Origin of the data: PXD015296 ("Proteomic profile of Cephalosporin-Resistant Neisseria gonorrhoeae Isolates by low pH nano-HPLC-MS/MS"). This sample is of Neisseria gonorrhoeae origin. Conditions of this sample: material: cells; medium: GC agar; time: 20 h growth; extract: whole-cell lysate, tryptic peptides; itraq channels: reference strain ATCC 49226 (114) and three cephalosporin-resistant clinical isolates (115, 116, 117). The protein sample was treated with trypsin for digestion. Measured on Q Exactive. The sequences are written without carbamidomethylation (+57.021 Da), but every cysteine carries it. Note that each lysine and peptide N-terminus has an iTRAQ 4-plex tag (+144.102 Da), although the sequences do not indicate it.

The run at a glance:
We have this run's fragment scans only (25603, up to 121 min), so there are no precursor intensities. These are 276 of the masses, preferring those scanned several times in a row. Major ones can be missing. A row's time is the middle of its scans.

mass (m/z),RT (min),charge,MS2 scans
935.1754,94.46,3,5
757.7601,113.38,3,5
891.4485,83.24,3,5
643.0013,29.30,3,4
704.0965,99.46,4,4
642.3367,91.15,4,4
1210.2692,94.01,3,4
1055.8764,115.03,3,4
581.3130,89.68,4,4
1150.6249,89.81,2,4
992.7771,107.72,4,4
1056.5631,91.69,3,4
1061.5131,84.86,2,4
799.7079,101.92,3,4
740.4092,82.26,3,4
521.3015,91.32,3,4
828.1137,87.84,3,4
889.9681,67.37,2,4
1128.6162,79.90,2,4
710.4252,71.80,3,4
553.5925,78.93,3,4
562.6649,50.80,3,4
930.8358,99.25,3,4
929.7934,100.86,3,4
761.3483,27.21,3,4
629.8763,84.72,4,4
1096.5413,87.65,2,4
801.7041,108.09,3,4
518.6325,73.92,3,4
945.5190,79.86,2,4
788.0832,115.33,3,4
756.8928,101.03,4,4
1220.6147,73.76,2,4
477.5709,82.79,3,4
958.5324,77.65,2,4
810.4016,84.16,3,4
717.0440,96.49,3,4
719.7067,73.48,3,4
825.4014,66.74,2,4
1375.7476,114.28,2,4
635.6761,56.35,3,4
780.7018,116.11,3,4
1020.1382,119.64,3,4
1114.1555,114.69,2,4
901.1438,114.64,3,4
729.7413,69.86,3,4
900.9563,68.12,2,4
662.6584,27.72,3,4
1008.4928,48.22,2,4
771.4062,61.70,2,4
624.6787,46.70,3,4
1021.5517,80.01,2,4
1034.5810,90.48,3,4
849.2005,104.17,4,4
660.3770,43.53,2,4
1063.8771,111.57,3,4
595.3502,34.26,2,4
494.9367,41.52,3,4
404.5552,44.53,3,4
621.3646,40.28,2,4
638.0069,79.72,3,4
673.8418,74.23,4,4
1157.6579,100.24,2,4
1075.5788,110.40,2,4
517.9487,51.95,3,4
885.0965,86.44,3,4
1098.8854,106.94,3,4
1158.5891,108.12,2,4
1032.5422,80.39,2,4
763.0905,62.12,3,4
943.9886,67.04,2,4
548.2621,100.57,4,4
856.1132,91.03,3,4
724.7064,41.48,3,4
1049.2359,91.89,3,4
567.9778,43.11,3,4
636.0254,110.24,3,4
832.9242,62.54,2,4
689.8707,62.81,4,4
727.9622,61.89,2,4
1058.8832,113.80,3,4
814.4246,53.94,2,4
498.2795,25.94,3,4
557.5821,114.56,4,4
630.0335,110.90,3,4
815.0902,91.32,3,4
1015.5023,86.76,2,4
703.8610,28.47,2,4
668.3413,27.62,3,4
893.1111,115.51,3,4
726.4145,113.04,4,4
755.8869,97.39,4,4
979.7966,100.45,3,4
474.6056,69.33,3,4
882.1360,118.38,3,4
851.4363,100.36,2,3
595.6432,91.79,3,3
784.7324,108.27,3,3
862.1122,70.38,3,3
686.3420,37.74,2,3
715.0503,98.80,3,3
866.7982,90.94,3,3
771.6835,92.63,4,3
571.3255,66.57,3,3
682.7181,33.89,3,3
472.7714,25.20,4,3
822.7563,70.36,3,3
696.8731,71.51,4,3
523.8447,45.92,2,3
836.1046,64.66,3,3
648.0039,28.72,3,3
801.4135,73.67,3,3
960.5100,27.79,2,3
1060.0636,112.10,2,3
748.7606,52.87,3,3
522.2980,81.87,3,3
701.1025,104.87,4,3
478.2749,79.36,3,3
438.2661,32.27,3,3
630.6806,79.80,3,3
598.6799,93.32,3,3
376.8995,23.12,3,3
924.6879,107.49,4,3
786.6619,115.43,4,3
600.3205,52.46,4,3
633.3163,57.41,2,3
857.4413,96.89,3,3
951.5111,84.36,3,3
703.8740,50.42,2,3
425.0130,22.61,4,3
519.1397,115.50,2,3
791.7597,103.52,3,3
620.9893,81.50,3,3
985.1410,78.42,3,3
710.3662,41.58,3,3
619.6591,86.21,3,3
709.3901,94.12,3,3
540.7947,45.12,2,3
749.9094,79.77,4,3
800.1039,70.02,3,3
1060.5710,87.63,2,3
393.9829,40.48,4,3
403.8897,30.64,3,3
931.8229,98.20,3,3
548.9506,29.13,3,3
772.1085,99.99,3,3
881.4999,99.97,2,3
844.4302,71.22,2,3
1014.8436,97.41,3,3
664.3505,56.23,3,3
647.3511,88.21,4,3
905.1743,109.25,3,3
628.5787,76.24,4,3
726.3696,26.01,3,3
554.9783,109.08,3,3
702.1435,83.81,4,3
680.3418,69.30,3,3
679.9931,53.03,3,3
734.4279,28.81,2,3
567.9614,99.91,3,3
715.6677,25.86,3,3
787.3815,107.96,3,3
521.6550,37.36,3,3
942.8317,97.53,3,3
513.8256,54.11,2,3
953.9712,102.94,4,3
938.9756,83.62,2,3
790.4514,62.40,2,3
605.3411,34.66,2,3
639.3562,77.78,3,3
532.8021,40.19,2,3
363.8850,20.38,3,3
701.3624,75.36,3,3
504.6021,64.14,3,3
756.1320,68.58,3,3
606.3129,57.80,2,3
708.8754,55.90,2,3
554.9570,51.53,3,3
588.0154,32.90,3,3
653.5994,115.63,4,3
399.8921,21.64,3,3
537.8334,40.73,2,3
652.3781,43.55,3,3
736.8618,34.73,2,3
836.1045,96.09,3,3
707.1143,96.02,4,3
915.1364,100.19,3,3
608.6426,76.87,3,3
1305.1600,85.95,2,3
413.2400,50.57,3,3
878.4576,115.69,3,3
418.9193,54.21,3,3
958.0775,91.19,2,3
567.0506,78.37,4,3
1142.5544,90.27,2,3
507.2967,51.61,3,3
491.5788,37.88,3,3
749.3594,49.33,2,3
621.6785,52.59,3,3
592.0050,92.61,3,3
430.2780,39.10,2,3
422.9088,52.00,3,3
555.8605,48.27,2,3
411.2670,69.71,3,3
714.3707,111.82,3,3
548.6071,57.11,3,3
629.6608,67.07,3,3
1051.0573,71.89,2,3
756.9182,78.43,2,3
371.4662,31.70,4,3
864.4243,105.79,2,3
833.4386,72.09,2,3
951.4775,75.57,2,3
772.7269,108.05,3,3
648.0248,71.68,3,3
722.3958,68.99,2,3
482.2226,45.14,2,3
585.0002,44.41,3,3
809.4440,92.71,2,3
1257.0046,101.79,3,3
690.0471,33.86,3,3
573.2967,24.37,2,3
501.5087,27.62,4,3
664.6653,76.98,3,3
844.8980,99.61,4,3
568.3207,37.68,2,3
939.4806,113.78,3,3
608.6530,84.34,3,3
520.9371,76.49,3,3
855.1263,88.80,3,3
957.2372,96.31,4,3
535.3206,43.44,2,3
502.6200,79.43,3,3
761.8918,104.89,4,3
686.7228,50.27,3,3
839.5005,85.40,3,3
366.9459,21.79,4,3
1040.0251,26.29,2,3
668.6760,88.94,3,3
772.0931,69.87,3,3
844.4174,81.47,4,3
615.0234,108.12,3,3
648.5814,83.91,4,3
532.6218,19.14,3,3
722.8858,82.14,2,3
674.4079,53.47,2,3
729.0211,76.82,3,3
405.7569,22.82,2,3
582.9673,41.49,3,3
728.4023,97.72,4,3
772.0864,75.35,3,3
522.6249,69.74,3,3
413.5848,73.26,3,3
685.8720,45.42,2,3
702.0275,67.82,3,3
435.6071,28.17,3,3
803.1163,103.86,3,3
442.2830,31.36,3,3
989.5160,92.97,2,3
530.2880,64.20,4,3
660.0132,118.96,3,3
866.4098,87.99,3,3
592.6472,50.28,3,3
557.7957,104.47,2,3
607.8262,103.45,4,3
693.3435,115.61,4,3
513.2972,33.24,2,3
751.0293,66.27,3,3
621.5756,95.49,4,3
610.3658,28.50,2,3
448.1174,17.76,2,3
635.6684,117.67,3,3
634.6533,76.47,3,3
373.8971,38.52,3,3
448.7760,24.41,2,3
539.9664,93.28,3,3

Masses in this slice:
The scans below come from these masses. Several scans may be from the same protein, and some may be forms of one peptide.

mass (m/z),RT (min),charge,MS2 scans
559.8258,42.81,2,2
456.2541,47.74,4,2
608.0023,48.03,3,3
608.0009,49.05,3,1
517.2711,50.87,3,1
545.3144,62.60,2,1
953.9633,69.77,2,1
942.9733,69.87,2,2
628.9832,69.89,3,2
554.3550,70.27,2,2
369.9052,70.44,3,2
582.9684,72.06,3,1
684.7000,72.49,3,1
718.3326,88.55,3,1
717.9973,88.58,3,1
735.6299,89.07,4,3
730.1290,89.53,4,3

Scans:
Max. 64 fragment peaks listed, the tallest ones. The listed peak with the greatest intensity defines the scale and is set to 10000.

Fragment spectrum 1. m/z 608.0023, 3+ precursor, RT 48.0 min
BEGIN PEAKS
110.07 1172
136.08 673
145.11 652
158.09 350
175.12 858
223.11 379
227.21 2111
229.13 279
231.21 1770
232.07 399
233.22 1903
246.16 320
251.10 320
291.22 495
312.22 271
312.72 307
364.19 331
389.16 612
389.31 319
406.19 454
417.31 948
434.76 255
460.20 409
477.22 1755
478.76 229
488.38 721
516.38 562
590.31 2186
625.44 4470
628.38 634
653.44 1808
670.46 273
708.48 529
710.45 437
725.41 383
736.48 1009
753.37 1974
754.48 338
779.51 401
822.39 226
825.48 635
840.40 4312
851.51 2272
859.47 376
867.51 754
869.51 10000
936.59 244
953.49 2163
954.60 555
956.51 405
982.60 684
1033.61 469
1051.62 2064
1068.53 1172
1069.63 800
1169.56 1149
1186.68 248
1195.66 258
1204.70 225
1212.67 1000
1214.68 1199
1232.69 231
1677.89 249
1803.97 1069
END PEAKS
Peptide matches: {"KVHTDISYLACAR": 0.99}
Protein: Bifunctional protein PutA (putA, A0AB74EAK9)
Fragment annotation:
mz,ion
869.51,b5
625.44,a3
840.40,y7
851.51,b5-H2O
590.31,y5
953.49,y8
1051.62,b7-H2O
753.37,y6
653.44,b3
477.22,y4
1214.68,b8-H2O
1068.53,y9
110.07,immonium H
1169.56,y10
736.48,b4-H2O
417.31,b1
175.12,y1
1069.63,b7
488.38,a2
982.60,b6
136.08,immonium Y
145.11,whole tag
389.16,y3-NH3
516.38,b2
954.60,a6
406.19,y3
460.20,y4-NH3
232.07,AC internal
223.11,SY-CO internal
158.09,y1-NH3
754.48,b4
364.19,ISY internal
251.10,SY internal
246.16,y2
389.31,a1
229.13,y2-NH3
1232.69,b8
822.39,y7-H2O
1204.70,a8

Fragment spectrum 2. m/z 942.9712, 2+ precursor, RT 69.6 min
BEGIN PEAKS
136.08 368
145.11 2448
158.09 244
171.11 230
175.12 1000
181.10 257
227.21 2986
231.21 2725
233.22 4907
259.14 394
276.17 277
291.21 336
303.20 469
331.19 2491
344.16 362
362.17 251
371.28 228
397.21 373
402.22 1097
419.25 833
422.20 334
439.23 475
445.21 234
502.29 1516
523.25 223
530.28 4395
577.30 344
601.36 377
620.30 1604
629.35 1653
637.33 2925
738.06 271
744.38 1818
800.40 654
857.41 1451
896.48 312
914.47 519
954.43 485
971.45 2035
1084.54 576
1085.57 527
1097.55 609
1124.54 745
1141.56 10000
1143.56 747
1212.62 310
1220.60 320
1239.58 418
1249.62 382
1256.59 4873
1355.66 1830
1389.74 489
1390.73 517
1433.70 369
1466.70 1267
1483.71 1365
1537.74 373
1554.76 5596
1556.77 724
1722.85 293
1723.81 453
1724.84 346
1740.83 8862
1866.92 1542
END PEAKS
Peptide matches: {"WAQVDGLNGYPTYTR": 0.99}
Protein: Bifunctional protein PutA (putA, A0AB74EAK9)
Fragment annotation:
mz,ion
1141.56,y10
1554.76,y14
1256.59,y11
530.28,b3
637.33,y5
331.19,b1
145.11,whole tag
971.45,y8
1355.66,y12
744.38,b5
629.35,b4
620.30,y5-NH3
502.29,a3
857.41,y7
1483.71,y13
1466.70,y13-NH3
402.22,b2
175.12,y1
1124.54,y10-NH3
1084.54,y9
954.43,y8-NH3
439.23,y3
303.20,a1
259.14,y2-NH3
601.36,a4
1537.74,y14-NH3
136.08,immonium Y
344.16,YPT-H2O internal
422.20,y3-NH3
896.48,b7-H2O
276.17,y2
362.17,YPT internal
158.09,y1-NH3
171.11,GL internal
523.25,y4-NH3

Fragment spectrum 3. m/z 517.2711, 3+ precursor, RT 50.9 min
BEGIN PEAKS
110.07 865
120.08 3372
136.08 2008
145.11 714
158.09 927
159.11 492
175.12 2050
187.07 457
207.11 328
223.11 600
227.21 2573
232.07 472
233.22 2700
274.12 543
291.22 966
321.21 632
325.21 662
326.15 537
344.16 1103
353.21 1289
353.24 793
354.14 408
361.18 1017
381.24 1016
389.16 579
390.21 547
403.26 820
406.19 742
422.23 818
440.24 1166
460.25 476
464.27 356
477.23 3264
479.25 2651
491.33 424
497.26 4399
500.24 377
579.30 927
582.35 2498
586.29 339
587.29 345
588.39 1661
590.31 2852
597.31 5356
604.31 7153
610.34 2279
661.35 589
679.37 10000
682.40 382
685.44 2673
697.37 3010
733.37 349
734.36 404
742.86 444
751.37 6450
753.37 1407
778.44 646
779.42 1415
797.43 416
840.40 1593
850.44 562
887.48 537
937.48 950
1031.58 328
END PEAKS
Relative to scan 1, the neutral mass is about 272.19 Da lighter. The peaks in common include that scan's y1, y3, y4, y5, y6 and y7. Moved by the same mass: that scan's b3 to 381.24 (b2 here), b5 to 597.31 (b4 here), b7 to 797.43 (b6 here).
Peptide matches: {"VHTDISYLACAR": 0.99}
Protein: Bifunctional protein PutA (putA, A0AB74EAK9)
Fragment annotation:
mz,ion
597.31,b4
477.23,y4
590.31,y5
175.12,y1
136.08,immonium Y
840.40,y7
779.42,b6-H2O
753.37,y6
381.24,b2
158.09,y1-NH3
579.30,b4-H2O
110.07,immonium H
353.24,a2
406.19,y3
145.11,whole tag
389.16,y3-NH3
390.21,b6-H2O²⁺
797.43,b6
354.14,HTD internal
464.27,b3-H2O
Likely also present: AHSGLSVFSGVGER, 3+, precursor 516.27. Ions: b2 353.21, y3 361.18, b3 440.24, y4 460.25, b4 497.26, y6 604.31, b5 610.34, b6 697.37, y7 751.37, y8 850.44, y9 937.48

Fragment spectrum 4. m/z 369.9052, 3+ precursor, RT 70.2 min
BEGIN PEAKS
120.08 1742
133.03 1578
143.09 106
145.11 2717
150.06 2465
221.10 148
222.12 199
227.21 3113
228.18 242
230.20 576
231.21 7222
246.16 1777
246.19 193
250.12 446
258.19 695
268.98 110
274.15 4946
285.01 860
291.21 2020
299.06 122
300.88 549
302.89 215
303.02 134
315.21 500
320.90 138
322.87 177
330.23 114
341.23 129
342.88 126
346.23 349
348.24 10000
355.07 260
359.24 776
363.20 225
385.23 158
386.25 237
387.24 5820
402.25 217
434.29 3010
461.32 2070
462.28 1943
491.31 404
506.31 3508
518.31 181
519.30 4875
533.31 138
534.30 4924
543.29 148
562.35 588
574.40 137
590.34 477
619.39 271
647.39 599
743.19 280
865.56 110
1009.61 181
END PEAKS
Peptide matches: {"ELFLLGK": 0.99}
Protein: Bifunctional protein PutA (putA, A0AB74EAK9)
Fragment annotation:
mz,ion
348.24,y2
387.24,b2
274.15,b1
534.30,b3
506.31,a3
145.11,whole tag
461.32,y3
291.21,y1
246.16,a1
120.08,immonium F
359.24,a2
647.39,b4
619.39,a4
574.40,y4
330.23,y2-H2O

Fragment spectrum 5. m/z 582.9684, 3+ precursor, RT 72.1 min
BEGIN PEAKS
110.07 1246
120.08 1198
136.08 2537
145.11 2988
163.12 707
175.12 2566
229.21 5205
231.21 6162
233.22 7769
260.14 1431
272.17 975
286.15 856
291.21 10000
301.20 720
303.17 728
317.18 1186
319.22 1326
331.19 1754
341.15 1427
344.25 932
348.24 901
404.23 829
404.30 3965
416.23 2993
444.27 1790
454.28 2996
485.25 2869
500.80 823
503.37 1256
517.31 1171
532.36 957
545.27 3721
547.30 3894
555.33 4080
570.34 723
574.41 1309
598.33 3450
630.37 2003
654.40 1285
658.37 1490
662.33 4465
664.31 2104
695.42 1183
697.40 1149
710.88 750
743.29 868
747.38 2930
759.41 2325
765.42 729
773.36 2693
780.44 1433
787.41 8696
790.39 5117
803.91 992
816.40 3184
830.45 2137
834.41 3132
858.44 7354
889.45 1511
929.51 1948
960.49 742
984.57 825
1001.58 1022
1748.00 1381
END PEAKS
Peptide matches: {"R(cit)NEIEAVQDMLQR": 0.55, "RN(deam)EIEAVQDMLQR": 0.40}
The peaks do not settle the modification site.
Protein: Bifunctional protein PutA (putA, A0AB74EAK9)
Fragment annotation, assuming the first:
mz,ion
787.41,b5
858.44,b6
790.39,y6
662.33,y5
547.30,y4
545.27,b3
416.23,b2
145.11,whole tag
773.36,y6-NH3
175.12,y1
759.41,a5
830.45,a6
630.37,a4
889.45,y7
658.37,b4
286.15,y2-NH3
960.49,y8
303.17,y2

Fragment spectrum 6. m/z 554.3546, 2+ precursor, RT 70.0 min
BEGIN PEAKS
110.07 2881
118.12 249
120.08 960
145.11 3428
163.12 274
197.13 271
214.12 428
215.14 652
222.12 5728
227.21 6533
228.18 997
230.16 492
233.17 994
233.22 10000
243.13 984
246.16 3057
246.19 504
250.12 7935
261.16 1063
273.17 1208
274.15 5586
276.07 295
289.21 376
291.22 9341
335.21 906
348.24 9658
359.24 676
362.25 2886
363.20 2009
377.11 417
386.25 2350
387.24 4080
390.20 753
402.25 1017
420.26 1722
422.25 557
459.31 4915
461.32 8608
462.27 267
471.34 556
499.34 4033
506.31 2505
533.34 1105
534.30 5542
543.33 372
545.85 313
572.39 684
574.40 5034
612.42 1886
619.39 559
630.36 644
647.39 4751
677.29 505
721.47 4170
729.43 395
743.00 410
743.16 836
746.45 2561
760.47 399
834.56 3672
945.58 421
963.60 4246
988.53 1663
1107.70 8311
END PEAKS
The same neutral mass as scan 4, in a different charge state and at about the same time. Recurring here: that scan's b1, b2, b3, b4, y1, y2, y3 and y4.
Peptide matches: {"ELFLLGK": 0.99}
Protein: Bifunctional protein PutA (putA, A0AB74EAK9)
Fragment annotation:
mz,ion
348.24,y2
291.22,y1
461.32,y3
1107.70,precursor
274.15,b1
534.30,b3
574.40,y4
647.39,b4
721.47,y5
387.24,b2
834.56,y6
145.11,whole tag
246.16,a1
506.31,a3
261.16,LF internal
233.17,LF-CO internal
120.08,immonium F
359.24,a2
619.39,a4
760.47,b5
Likely also present: QLILTCDVLPAK, 3+, precursor 553.66. Ions: y2 362.25, b2 386.25, y3 459.31, b3 499.34, y4 572.39, b4 612.42, b7 988.53

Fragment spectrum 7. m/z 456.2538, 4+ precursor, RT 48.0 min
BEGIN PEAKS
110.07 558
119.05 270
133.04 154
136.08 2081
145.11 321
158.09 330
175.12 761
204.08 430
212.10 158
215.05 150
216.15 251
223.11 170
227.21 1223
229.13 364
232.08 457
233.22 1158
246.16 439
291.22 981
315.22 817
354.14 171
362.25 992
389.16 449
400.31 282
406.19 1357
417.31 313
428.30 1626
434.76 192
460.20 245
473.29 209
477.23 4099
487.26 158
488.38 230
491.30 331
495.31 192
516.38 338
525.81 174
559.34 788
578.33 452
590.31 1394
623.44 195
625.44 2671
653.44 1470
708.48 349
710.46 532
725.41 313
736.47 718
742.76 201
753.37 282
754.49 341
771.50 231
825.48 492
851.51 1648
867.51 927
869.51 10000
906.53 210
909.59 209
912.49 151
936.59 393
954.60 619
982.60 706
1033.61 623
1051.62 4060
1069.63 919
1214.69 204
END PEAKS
The same neutral mass as scan 1, in a different charge state and at about the same time. Shared peaks include that scan's b6, b7, y1, y2, y3, y4, y5 and y6.
Peptide matches: {"KVHTDISYLACAR": 0.99}
Protein: Bifunctional protein PutA (putA, A0AB74EAK9)
Fragment annotation:
mz,ion
869.51,b5
477.23,y4
1051.62,b7-H2O
625.44,a3
136.08,immonium Y
653.44,b3
590.31,y5
406.19,y3
1069.63,b7
175.12,y1
736.47,b4-H2O
982.60,b6
954.60,a6
110.07,immonium H
232.08,AC internal
389.16,y3-NH3
246.16,y2
204.08,AC-CO internal
229.13,y2-NH3
754.49,b4
516.38,b2
158.09,y1-NH3
145.11,whole tag
417.31,b1
753.37,y6
460.20,y4-NH3
488.38,a2
1214.69,b8-H2O
354.14,HTD internal
133.04,immonium C(cam)
Likely also present: AVLMVESEAK, 3+, precursor 455.59. Ions: y1 291.22, b2 315.22, y2 362.25, b3 428.30, y3 491.30, b4 559.34, y4 578.33

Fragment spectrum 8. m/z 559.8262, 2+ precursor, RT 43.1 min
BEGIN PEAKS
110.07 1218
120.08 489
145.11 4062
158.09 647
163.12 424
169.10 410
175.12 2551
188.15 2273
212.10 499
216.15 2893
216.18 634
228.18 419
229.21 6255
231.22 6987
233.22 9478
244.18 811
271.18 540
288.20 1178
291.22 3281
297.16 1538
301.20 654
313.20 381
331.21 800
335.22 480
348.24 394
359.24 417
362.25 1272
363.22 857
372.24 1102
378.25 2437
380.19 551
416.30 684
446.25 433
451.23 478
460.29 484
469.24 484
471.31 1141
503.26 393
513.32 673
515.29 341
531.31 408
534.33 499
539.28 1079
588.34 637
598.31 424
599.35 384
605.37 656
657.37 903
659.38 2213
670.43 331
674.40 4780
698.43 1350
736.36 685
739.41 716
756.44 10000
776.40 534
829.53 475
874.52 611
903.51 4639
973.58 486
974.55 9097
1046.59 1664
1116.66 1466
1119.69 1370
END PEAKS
Peptide matches: {"AFPAQTALR": 0.99}
Protein: Bifunctional protein PutA (putA, A0AB74EAK9)
Fragment annotation:
mz,ion
756.44,y7
903.51,y8
145.11,whole tag
216.15,b1
175.12,y1
188.15,a1
659.38,y6
297.16,PAQ internal
288.20,y2
363.22,b2
739.41,y7-NH3
158.09,y1-NH3
588.34,y5
271.18,y2-NH3
120.08,immonium F
469.24,PAQTA internal
460.29,y4
335.22,a2
359.24,y3
531.31,b4

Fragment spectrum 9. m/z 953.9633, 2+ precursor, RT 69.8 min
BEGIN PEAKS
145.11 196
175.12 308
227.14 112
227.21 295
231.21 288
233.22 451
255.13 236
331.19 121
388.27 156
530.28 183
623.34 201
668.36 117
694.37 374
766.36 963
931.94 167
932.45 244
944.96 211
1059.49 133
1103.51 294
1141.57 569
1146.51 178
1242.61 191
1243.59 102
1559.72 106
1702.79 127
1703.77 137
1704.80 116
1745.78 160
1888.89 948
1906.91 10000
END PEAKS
Peptide matches: {"WAQVDGLNGYPTYTR + a sodium ion in place of a proton (+21.982 Da) (site open)": 0.40}
Protein: Bifunctional protein PutA (putA, A0AB74EAK9), if the peptide is right
Fragment annotation:
mz,ion
1906.91,precursor
766.36,b5
1141.57,y10
175.12,y1
944.96,precursor-H2O²⁺
145.11,whole tag
530.28,b3
331.19,b1
1559.72,y14-NH3

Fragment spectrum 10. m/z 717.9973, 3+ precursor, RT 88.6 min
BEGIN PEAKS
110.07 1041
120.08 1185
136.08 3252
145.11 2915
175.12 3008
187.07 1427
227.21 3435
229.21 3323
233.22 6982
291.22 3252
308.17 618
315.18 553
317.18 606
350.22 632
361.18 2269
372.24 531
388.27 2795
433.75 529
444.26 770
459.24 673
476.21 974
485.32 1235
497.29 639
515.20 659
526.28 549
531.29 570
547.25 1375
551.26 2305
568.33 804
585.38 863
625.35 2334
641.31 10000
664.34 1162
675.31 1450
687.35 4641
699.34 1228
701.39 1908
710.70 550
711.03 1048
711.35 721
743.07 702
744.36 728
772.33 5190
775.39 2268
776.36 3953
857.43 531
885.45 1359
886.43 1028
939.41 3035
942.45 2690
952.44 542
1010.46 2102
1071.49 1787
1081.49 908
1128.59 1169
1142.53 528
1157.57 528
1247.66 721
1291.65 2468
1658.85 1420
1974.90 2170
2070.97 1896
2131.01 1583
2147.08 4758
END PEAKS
Peptide matches: {"FSFDMLGEAAYTQADADR": 0.99}
Protein: Bifunctional protein PutA (putA, A0AB74EAK9)
Fragment annotation:
mz,ion
641.31,b4
776.36,y7
136.08,immonium Y
939.41,y8
175.12,y1
145.11,whole tag
942.45,b7
361.18,y3
1010.46,y9
1071.49,b8
675.31,y6
547.25,y5
120.08,immonium F
476.21,y4
1081.49,y10
526.28,b3
1142.53,b9

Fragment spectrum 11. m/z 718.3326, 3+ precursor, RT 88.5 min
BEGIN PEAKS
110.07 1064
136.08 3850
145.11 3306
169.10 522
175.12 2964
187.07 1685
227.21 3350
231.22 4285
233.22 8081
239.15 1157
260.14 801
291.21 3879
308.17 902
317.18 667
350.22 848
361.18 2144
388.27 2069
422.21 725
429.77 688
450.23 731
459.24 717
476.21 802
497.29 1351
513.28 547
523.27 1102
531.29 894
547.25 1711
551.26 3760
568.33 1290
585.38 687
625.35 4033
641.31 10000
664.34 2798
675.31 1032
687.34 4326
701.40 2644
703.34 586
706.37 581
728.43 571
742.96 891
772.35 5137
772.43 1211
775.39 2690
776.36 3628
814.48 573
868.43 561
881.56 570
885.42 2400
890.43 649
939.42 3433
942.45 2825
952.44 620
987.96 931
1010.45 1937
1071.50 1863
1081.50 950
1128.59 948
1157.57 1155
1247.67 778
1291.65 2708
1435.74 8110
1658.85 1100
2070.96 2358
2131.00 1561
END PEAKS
Peptide matches: {"FSFDMLGEAAYTQADADR picked at isotope +1": 0.99}
Protein: Bifunctional protein PutA (putA, A0AB74EAK9)
Fragment annotation:
mz,ion
641.31,b4
772.35,b5
136.08,immonium Y
776.36,y7
939.42,y8
145.11,whole tag
175.12,y1
942.45,b7
885.42,b6
361.18,y3
1010.45,y9
1071.50,b8
547.25,y5
675.31,y6
1081.50,y10
476.21,y4

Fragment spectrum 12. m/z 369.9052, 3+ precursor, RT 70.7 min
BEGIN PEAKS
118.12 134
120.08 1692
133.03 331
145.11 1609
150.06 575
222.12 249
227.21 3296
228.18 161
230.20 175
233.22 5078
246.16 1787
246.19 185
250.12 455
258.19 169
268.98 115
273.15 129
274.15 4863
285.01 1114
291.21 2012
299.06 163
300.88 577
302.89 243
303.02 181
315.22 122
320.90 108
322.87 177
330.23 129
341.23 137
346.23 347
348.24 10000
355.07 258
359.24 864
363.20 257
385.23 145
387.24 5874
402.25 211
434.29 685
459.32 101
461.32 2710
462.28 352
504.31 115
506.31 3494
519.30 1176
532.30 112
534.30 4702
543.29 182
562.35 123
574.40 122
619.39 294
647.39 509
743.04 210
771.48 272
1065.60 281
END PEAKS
The same precursor as scan 4. The peaks in common include that scan's b1, b2, b3, b4, y1, y2, y3 and y4.
Peptide matches: {"ELFLLGK": 0.99}
Protein: Bifunctional protein PutA (putA, A0AB74EAK9)
Fragment annotation:
mz,ion
348.24,y2
387.24,b2
274.15,b1
534.30,b3
506.31,a3
461.32,y3
291.21,y1
246.16,a1
120.08,immonium F
145.11,whole tag
359.24,a2
647.39,b4
619.39,a4
330.23,y2-H2O
574.40,y4

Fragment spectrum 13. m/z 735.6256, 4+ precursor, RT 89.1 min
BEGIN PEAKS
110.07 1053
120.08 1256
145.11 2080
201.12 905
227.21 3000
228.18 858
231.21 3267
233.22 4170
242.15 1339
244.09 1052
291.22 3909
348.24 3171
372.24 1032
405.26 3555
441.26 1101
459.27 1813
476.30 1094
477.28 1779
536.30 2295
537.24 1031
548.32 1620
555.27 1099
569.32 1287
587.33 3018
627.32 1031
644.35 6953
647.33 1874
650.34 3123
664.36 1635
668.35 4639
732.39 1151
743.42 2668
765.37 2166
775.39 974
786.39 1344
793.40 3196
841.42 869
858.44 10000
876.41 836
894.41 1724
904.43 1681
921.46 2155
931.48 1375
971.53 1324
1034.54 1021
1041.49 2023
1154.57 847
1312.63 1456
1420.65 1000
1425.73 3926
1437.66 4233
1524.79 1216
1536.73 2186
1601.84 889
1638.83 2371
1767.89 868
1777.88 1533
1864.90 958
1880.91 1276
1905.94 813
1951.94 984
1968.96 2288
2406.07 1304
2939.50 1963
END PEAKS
Peptide matches: unknown

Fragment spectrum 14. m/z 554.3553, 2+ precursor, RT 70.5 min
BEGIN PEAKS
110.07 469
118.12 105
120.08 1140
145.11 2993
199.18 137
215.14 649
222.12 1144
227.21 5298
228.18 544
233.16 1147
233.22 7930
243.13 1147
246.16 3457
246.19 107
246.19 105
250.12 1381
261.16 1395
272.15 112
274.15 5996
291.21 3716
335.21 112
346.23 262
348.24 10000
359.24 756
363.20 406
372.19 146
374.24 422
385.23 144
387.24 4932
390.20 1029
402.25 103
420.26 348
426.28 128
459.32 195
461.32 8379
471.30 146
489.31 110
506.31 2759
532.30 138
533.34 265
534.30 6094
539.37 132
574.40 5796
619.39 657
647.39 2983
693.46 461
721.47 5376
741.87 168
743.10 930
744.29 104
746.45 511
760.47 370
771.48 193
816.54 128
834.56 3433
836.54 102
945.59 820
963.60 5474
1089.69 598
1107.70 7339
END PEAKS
The same precursor as scan 6. Recurring here: that scan's b4, b5, y1, y2, y3, y4, y5 and y6.
Peptide matches: {"ELFLLGK": 0.99}
Protein: Bifunctional protein PutA (putA, A0AB74EAK9)
Fragment annotation:
mz,ion
348.24,y2
461.32,y3
1107.70,precursor
534.30,b3
274.15,b1
574.40,y4
721.47,y5
387.24,b2
291.21,y1
246.16,a1
834.56,y6
145.11,whole tag
647.39,b4
506.31,a3
261.16,LF internal
233.16,LF-CO internal
120.08,immonium F
359.24,a2
619.39,a4
374.24,LFL internal
760.47,b5

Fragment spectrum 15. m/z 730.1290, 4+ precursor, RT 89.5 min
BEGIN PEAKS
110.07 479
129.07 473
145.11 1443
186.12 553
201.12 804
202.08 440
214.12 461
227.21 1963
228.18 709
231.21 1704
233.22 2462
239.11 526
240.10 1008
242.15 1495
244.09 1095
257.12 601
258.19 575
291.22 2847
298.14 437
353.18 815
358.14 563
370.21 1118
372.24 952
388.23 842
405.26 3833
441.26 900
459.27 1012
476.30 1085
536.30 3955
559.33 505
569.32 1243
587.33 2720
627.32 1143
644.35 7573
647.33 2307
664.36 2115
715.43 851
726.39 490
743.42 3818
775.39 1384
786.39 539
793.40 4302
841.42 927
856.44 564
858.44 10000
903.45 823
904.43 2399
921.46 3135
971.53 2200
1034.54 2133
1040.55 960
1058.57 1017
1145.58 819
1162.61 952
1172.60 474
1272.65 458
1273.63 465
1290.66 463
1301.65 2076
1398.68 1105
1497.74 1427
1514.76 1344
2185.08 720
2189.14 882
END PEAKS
Peptide matches: {"LNSQGVDLSNENVLQQLQEQMNK": 0.99}
Protein: Bifunctional protein PutA (putA, A0AB74EAK9)
Fragment annotation:
mz,ion
858.44,b7
644.35,b5
793.40,y5
536.30,y3
405.26,y2
743.42,b6
921.46,y6
291.22,y1
587.33,b4
904.43,y6-NH3
647.33,y4-NH3
971.53,b8
1034.54,y7
664.36,y4
1301.65,b11
242.15,LQ internal
145.11,whole tag
1497.74,b13-NH3
775.39,y5-H2O
1514.76,b13
569.32,b4-H2O
627.32,b5-NH3
370.21,LQQ internal
244.09,NE internal
1058.57,b9
459.27,b3
1040.55,b9-H2O
1162.61,y8
372.24,b2
841.42,b7-NH3
441.26,b3-H2O
388.23,y2-NH3
903.45,y6-H2O
1145.58,y8-NH3
201.12,LS internal
257.12,QQ internal
258.19,b1
358.14,NEN internal
186.12,NV-CO internal
559.33,a4
726.39,b6-NH3
1172.60,b10
1273.63,y21²⁺
1290.66,y9
214.12,NV internal
1272.65,y9-H2O
202.08,NS internal

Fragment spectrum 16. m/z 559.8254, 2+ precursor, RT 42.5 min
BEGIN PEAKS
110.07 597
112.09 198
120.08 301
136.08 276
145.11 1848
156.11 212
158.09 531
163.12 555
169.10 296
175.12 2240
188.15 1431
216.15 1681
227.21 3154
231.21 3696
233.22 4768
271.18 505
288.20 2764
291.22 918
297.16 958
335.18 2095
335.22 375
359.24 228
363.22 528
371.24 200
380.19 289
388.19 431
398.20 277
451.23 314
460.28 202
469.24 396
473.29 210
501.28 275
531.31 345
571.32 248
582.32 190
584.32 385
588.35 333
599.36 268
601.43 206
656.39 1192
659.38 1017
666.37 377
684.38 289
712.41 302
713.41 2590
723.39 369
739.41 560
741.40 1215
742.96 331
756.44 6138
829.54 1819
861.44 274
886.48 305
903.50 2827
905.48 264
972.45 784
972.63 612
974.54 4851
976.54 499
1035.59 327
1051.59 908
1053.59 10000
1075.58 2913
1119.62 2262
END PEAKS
Same precursor as scan 8. Shared peaks include scan 8's y1, y2, y3, y4, y5, y6, y7 and y8.
Peptide matches: {"AFPAQTALR": 0.99}
Protein: Bifunctional protein PutA (putA, A0AB74EAK9)
Fragment annotation:
mz,ion
756.44,y7
903.50,y8
288.20,y2
175.12,y1
145.11,whole tag
216.15,b1
188.15,a1
659.38,y6
297.16,PAQ internal
739.41,y7-NH3
158.09,y1-NH3
363.22,b2
271.18,y2-NH3
469.24,PAQTA internal
335.22,a2
531.31,b4
588.35,y5
886.48,y8-NH3
120.08,immonium F
398.20,PAQT internal
571.32,y5-NH3
359.24,y3
460.28,y4
112.09,immonium R-NH3
582.32,PAQTAL internal

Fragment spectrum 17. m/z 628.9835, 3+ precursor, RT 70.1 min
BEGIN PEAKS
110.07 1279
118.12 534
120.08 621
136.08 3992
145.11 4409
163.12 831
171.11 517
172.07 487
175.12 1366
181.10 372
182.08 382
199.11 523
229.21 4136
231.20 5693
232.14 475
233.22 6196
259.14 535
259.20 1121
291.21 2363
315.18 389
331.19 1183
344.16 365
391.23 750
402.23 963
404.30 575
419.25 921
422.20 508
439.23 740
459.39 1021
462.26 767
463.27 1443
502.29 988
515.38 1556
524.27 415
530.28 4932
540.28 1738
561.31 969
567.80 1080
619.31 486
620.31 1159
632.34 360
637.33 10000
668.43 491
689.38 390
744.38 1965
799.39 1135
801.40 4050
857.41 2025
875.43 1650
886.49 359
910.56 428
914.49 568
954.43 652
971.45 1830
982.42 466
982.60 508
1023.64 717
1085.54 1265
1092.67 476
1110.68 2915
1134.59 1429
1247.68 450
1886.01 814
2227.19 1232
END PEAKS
Same neutral mass as scan 2, in a different charge state. The peaks in common include scan 2's b2, b3, b5, y1, y3, y5, y7 and y8.
Peptide matches: {"WAQVDGLNGYPTYTR": 0.99}
Protein: Bifunctional protein PutA (putA, A0AB74EAK9)
Fragment annotation:
mz,ion
637.33,y5
530.28,b3
145.11,whole tag
801.40,b6
136.08,immonium Y
857.41,y7
744.38,b5
971.45,y8
540.28,y4
175.12,y1
1085.54,b9
331.19,b1
620.31,y5-NH3
502.29,a3
402.23,b2
439.23,y3
954.43,y8-NH3
914.49,b7
259.14,y2-NH3
199.11,PT internal
171.11,GL internal
422.20,y3-NH3
172.07,NG internal
181.10,PT-H2O internal
886.49,a7

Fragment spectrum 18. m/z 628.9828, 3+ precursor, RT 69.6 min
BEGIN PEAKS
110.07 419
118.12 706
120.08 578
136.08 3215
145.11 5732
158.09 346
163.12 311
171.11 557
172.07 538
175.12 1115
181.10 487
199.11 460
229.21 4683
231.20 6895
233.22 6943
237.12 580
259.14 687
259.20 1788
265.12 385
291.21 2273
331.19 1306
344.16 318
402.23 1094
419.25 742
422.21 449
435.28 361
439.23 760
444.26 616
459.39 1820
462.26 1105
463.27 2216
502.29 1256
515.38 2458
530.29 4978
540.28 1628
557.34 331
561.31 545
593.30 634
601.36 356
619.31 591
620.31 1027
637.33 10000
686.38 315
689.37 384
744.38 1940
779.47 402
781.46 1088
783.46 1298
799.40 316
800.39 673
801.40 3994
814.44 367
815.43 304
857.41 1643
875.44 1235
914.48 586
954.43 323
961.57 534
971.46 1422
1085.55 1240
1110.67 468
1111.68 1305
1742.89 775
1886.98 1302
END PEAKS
Same neutral mass as scan 2, in a different charge state and at about the same time. The peaks in common include scan 2's b2, b3, b5, y1, y3, y5, y7 and y8.
Peptide matches: {"WAQVDGLNGYPTYTR": 0.99}
Protein: Bifunctional protein PutA (putA, A0AB74EAK9)
Fragment annotation:
mz,ion
637.33,y5
145.11,whole tag
530.29,b3
801.40,b6
136.08,immonium Y
744.38,b5
857.41,y7
540.28,y4
971.46,y8
331.19,b1
502.29,a3
1085.55,b9
175.12,y1
402.23,b2
620.31,y5-NH3
439.23,y3
259.14,y2-NH3
800.39,y6
619.31,y5-H2O
914.48,b7
237.12,TY-CO internal
171.11,GL internal
172.07,NG internal
181.10,PT-H2O internal
199.11,PT internal
422.21,y3-NH3
265.12,TY internal
158.09,y1-NH3
954.43,y8-NH3

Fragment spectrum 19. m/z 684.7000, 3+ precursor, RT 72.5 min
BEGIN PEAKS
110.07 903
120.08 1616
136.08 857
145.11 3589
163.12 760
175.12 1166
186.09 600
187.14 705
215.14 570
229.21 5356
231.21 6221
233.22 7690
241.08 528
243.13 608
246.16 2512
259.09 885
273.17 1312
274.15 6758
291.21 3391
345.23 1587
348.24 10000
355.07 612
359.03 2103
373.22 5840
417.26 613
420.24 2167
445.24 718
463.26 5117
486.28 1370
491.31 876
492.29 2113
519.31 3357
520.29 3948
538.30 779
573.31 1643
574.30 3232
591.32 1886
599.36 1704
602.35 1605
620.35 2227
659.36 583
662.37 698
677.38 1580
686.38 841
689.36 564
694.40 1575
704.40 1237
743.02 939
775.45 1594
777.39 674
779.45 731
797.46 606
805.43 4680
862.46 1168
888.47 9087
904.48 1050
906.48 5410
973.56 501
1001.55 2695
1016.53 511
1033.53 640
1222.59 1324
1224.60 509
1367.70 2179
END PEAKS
Peptide matches: {"QFVTGQTIEEALQN(deam)GK": 0.99}
Protein: Bifunctional protein PutA (putA, A0AB74EAK9)
Fragment annotation:
mz,ion
348.24,y2
888.47,b7-H2O
906.48,b7
463.26,y3
805.43,b6
145.11,whole tag
291.21,y1
519.31,b3
574.30,y4-NH3
1001.55,b8-H2O
620.35,b4
420.24,b2
591.32,y4
573.31,y4-H2O
120.08,immonium F
602.35,b4-H2O
775.45,y6
677.38,b5
273.17,b1
704.40,y5
259.09,EE internal
491.31,a3
187.14,TI-CO internal
1033.53,y8
243.13,IE internal
186.09,GQ internal
659.36,b5-H2O
215.14,TI internal
241.08,EE-H2O internal

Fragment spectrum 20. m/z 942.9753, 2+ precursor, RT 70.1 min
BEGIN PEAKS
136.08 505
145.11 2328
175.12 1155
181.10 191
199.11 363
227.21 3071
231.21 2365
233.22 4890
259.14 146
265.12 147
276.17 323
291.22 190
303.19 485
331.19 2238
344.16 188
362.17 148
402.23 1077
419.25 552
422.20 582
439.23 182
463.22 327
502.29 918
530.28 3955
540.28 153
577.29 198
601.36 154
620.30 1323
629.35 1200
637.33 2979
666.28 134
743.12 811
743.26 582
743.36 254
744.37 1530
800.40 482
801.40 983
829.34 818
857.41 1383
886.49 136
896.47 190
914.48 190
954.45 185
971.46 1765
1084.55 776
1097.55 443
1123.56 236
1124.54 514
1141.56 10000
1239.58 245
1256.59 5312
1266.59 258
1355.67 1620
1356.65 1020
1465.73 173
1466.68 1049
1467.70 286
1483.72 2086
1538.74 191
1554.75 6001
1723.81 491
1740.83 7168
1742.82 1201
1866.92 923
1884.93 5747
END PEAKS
The same neutral mass as scan 17, in a different charge state and at about the same time. Recurring here: that scan's b6, b7, y1, y3, y4, y5, y7 and y8.
Peptide matches: {"WAQVDGLNGYPTYTR": 0.99}
Protein: Bifunctional protein PutA (putA, A0AB74EAK9)
Fragment annotation:
mz,ion
1141.56,y10
1554.75,y14
1884.93,precursor
1256.59,y11
530.28,b3
637.33,y5
145.11,whole tag
331.19,b1
1483.72,y13
971.46,y8
1355.67,y12
744.37,b5
857.41,y7
620.30,y5-NH3
629.35,b4
175.12,y1
402.23,b2
1466.68,y13-NH3
801.40,b6
502.29,a3
1084.55,y9
422.20,y3-NH3
1124.54,y10-NH3
136.08,immonium Y
303.19,a1
800.40,y6
199.11,PT internal
463.22,PTYT internal
276.17,y2
1239.58,y11-NH3
1123.56,y10-H2O
181.10,PT-H2O internal
896.47,b7-H2O
914.48,b7
344.16,YPT-H2O internal
954.45,y8-NH3
439.23,y3
1465.73,y13-H2O
601.36,a4
540.28,y4
362.17,YPT internal
265.12,TY internal
259.14,y2-NH3
886.49,a7

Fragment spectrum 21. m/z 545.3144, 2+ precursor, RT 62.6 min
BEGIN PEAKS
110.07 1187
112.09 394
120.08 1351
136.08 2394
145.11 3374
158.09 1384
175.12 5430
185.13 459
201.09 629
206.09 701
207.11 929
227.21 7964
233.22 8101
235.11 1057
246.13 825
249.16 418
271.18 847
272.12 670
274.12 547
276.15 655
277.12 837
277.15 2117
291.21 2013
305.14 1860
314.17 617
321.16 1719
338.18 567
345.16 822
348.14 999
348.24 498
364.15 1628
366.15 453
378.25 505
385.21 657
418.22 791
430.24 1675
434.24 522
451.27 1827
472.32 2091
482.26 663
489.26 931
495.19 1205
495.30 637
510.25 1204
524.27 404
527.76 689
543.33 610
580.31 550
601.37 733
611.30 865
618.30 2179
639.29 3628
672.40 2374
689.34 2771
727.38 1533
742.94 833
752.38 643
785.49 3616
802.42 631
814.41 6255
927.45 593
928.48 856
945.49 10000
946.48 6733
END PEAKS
Peptide matches: {"CLAEALLR": 0.99}
Protein: Bifunctional protein PutA (putA, A0AB74EAK9)
Fragment annotation:
mz,ion
175.12,y1
785.49,y7
145.11,whole tag
689.34,b5
672.40,y6
618.30,b4
277.15,a1
472.32,y4
305.14,b1
158.09,y1-NH3
489.26,b3
271.18,y2-NH3
418.22,b2
601.37,y5
272.12,AEA internal
385.21,LAEA internal
802.42,b6
314.17,LAE internal
112.09,immonium R-NH3

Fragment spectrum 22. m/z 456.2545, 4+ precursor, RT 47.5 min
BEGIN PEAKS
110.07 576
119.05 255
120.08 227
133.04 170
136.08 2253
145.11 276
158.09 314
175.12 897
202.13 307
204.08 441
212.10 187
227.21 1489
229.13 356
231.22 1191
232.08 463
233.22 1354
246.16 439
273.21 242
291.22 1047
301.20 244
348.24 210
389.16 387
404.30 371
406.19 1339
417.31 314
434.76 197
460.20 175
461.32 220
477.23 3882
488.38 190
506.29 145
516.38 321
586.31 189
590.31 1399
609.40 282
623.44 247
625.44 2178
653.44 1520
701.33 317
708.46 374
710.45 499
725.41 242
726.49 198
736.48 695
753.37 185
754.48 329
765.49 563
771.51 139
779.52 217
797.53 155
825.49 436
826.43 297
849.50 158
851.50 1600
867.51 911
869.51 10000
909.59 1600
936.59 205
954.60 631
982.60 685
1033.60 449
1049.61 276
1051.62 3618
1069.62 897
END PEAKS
Same precursor as scan 7. Shared peaks include that scan's b6, b7, y1, y2, y3, y4, y5 and y6.
Peptide matches: {"KVHTDISYLACAR": 0.99}
Protein: Bifunctional protein PutA (putA, A0AB74EAK9)
Fragment annotation:
mz,ion
869.51,b5
477.23,y4
1051.62,b7-H2O
136.08,immonium Y
625.44,a3
851.50,b5-H2O
653.44,b3
590.31,y5
406.19,y3
1069.62,b7
175.12,y1
736.48,b4-H2O
982.60,b6
954.60,a6
110.07,immonium H
232.08,AC internal
204.08,AC-CO internal
246.16,y2
389.16,y3-NH3
229.13,y2-NH3
754.48,b4
516.38,b2
417.31,b1
158.09,y1-NH3
145.11,whole tag
726.49,a4
488.38,a2
753.37,y6
460.20,y4-NH3
133.04,immonium C(cam)

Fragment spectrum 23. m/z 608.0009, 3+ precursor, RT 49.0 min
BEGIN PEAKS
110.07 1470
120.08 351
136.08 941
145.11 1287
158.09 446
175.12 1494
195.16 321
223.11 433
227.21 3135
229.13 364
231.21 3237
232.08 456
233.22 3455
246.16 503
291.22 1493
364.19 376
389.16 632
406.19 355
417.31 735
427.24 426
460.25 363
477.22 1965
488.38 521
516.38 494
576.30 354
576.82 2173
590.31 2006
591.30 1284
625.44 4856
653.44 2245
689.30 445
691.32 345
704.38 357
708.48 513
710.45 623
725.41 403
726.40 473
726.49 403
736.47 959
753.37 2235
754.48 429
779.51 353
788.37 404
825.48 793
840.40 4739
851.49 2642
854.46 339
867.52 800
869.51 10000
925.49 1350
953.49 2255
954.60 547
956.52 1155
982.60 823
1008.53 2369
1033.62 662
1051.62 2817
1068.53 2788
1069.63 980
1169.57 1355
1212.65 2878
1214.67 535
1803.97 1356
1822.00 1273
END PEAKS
Same precursor as scan 1. Shared peaks include that scan's y3, y4, y5, y6, y7, y8, y9 and y10.
Peptide matches: {"KVHTDISYLACAR": 0.99}
Protein: Bifunctional protein PutA (putA, A0AB74EAK9)
Fragment annotation:
mz,ion
869.51,b5
625.44,a3
840.40,y7
1051.62,b7-H2O
1068.53,y9
851.49,b5-H2O
953.49,y8
653.44,b3
753.37,y6
590.31,y5
477.22,y4
175.12,y1
110.07,immonium H
1169.57,y10
145.11,whole tag
1069.63,b7
736.47,b4-H2O
136.08,immonium Y
982.60,b6
417.31,b1
389.16,y3-NH3
954.60,a6
1214.67,b8-H2O
488.38,a2
246.16,y2
516.38,b2
232.08,AC internal
158.09,y1-NH3
754.48,b4
726.49,a4
364.19,ISY internal
229.13,y2-NH3
406.19,y3

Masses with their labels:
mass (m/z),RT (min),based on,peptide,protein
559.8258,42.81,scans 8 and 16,AFPAQTALR,putA
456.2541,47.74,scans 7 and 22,KVHTDISYLACAR,putA
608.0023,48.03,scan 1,KVHTDISYLACAR,putA
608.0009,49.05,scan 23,KVHTDISYLACAR,putA
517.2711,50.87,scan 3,VHTDISYLACAR,putA
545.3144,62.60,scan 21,CLAEALLR,putA
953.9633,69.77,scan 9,"WAQVDGLNGYPTYTR and a sodium ion in place of a proton (+21.982 Da), position not fixed by the fragments (only a guess)","putA, if the peptide is right"
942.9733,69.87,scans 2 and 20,WAQVDGLNGYPTYTR,putA
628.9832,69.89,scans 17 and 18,WAQVDGLNGYPTYTR,putA
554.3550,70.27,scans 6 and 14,ELFLLGK,putA
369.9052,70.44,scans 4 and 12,ELFLLGK,putA
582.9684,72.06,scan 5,R(cit)NEIEAVQDMLQR (site uncertain),putA
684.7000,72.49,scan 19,QFVTGQTIEEALQN(deam)GK,putA
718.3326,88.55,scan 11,FSFDMLGEAAYTQADADR picked at isotope +1,putA
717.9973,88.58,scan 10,FSFDMLGEAAYTQADADR,putA
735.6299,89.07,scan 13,unassigned,-
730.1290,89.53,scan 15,LNSQGVDLSNENVLQQLQEQMNK,putA

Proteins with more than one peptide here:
- Scans 1, 2, 3, 4, 5, 6, 7, 8, 10, 11, 12, 14, 15, 16, 17, 18, 19, 20, 21, 22 and 23: 10 peptides of Bifunctional protein PutA (putA, A0AB74EAK9). These scans cover residues 5-13, 22-34, 85-92, 175-190, 199-216, 272-278, 361-388 and 521-543 of its 1201 residues. Scan 9 may belong here too.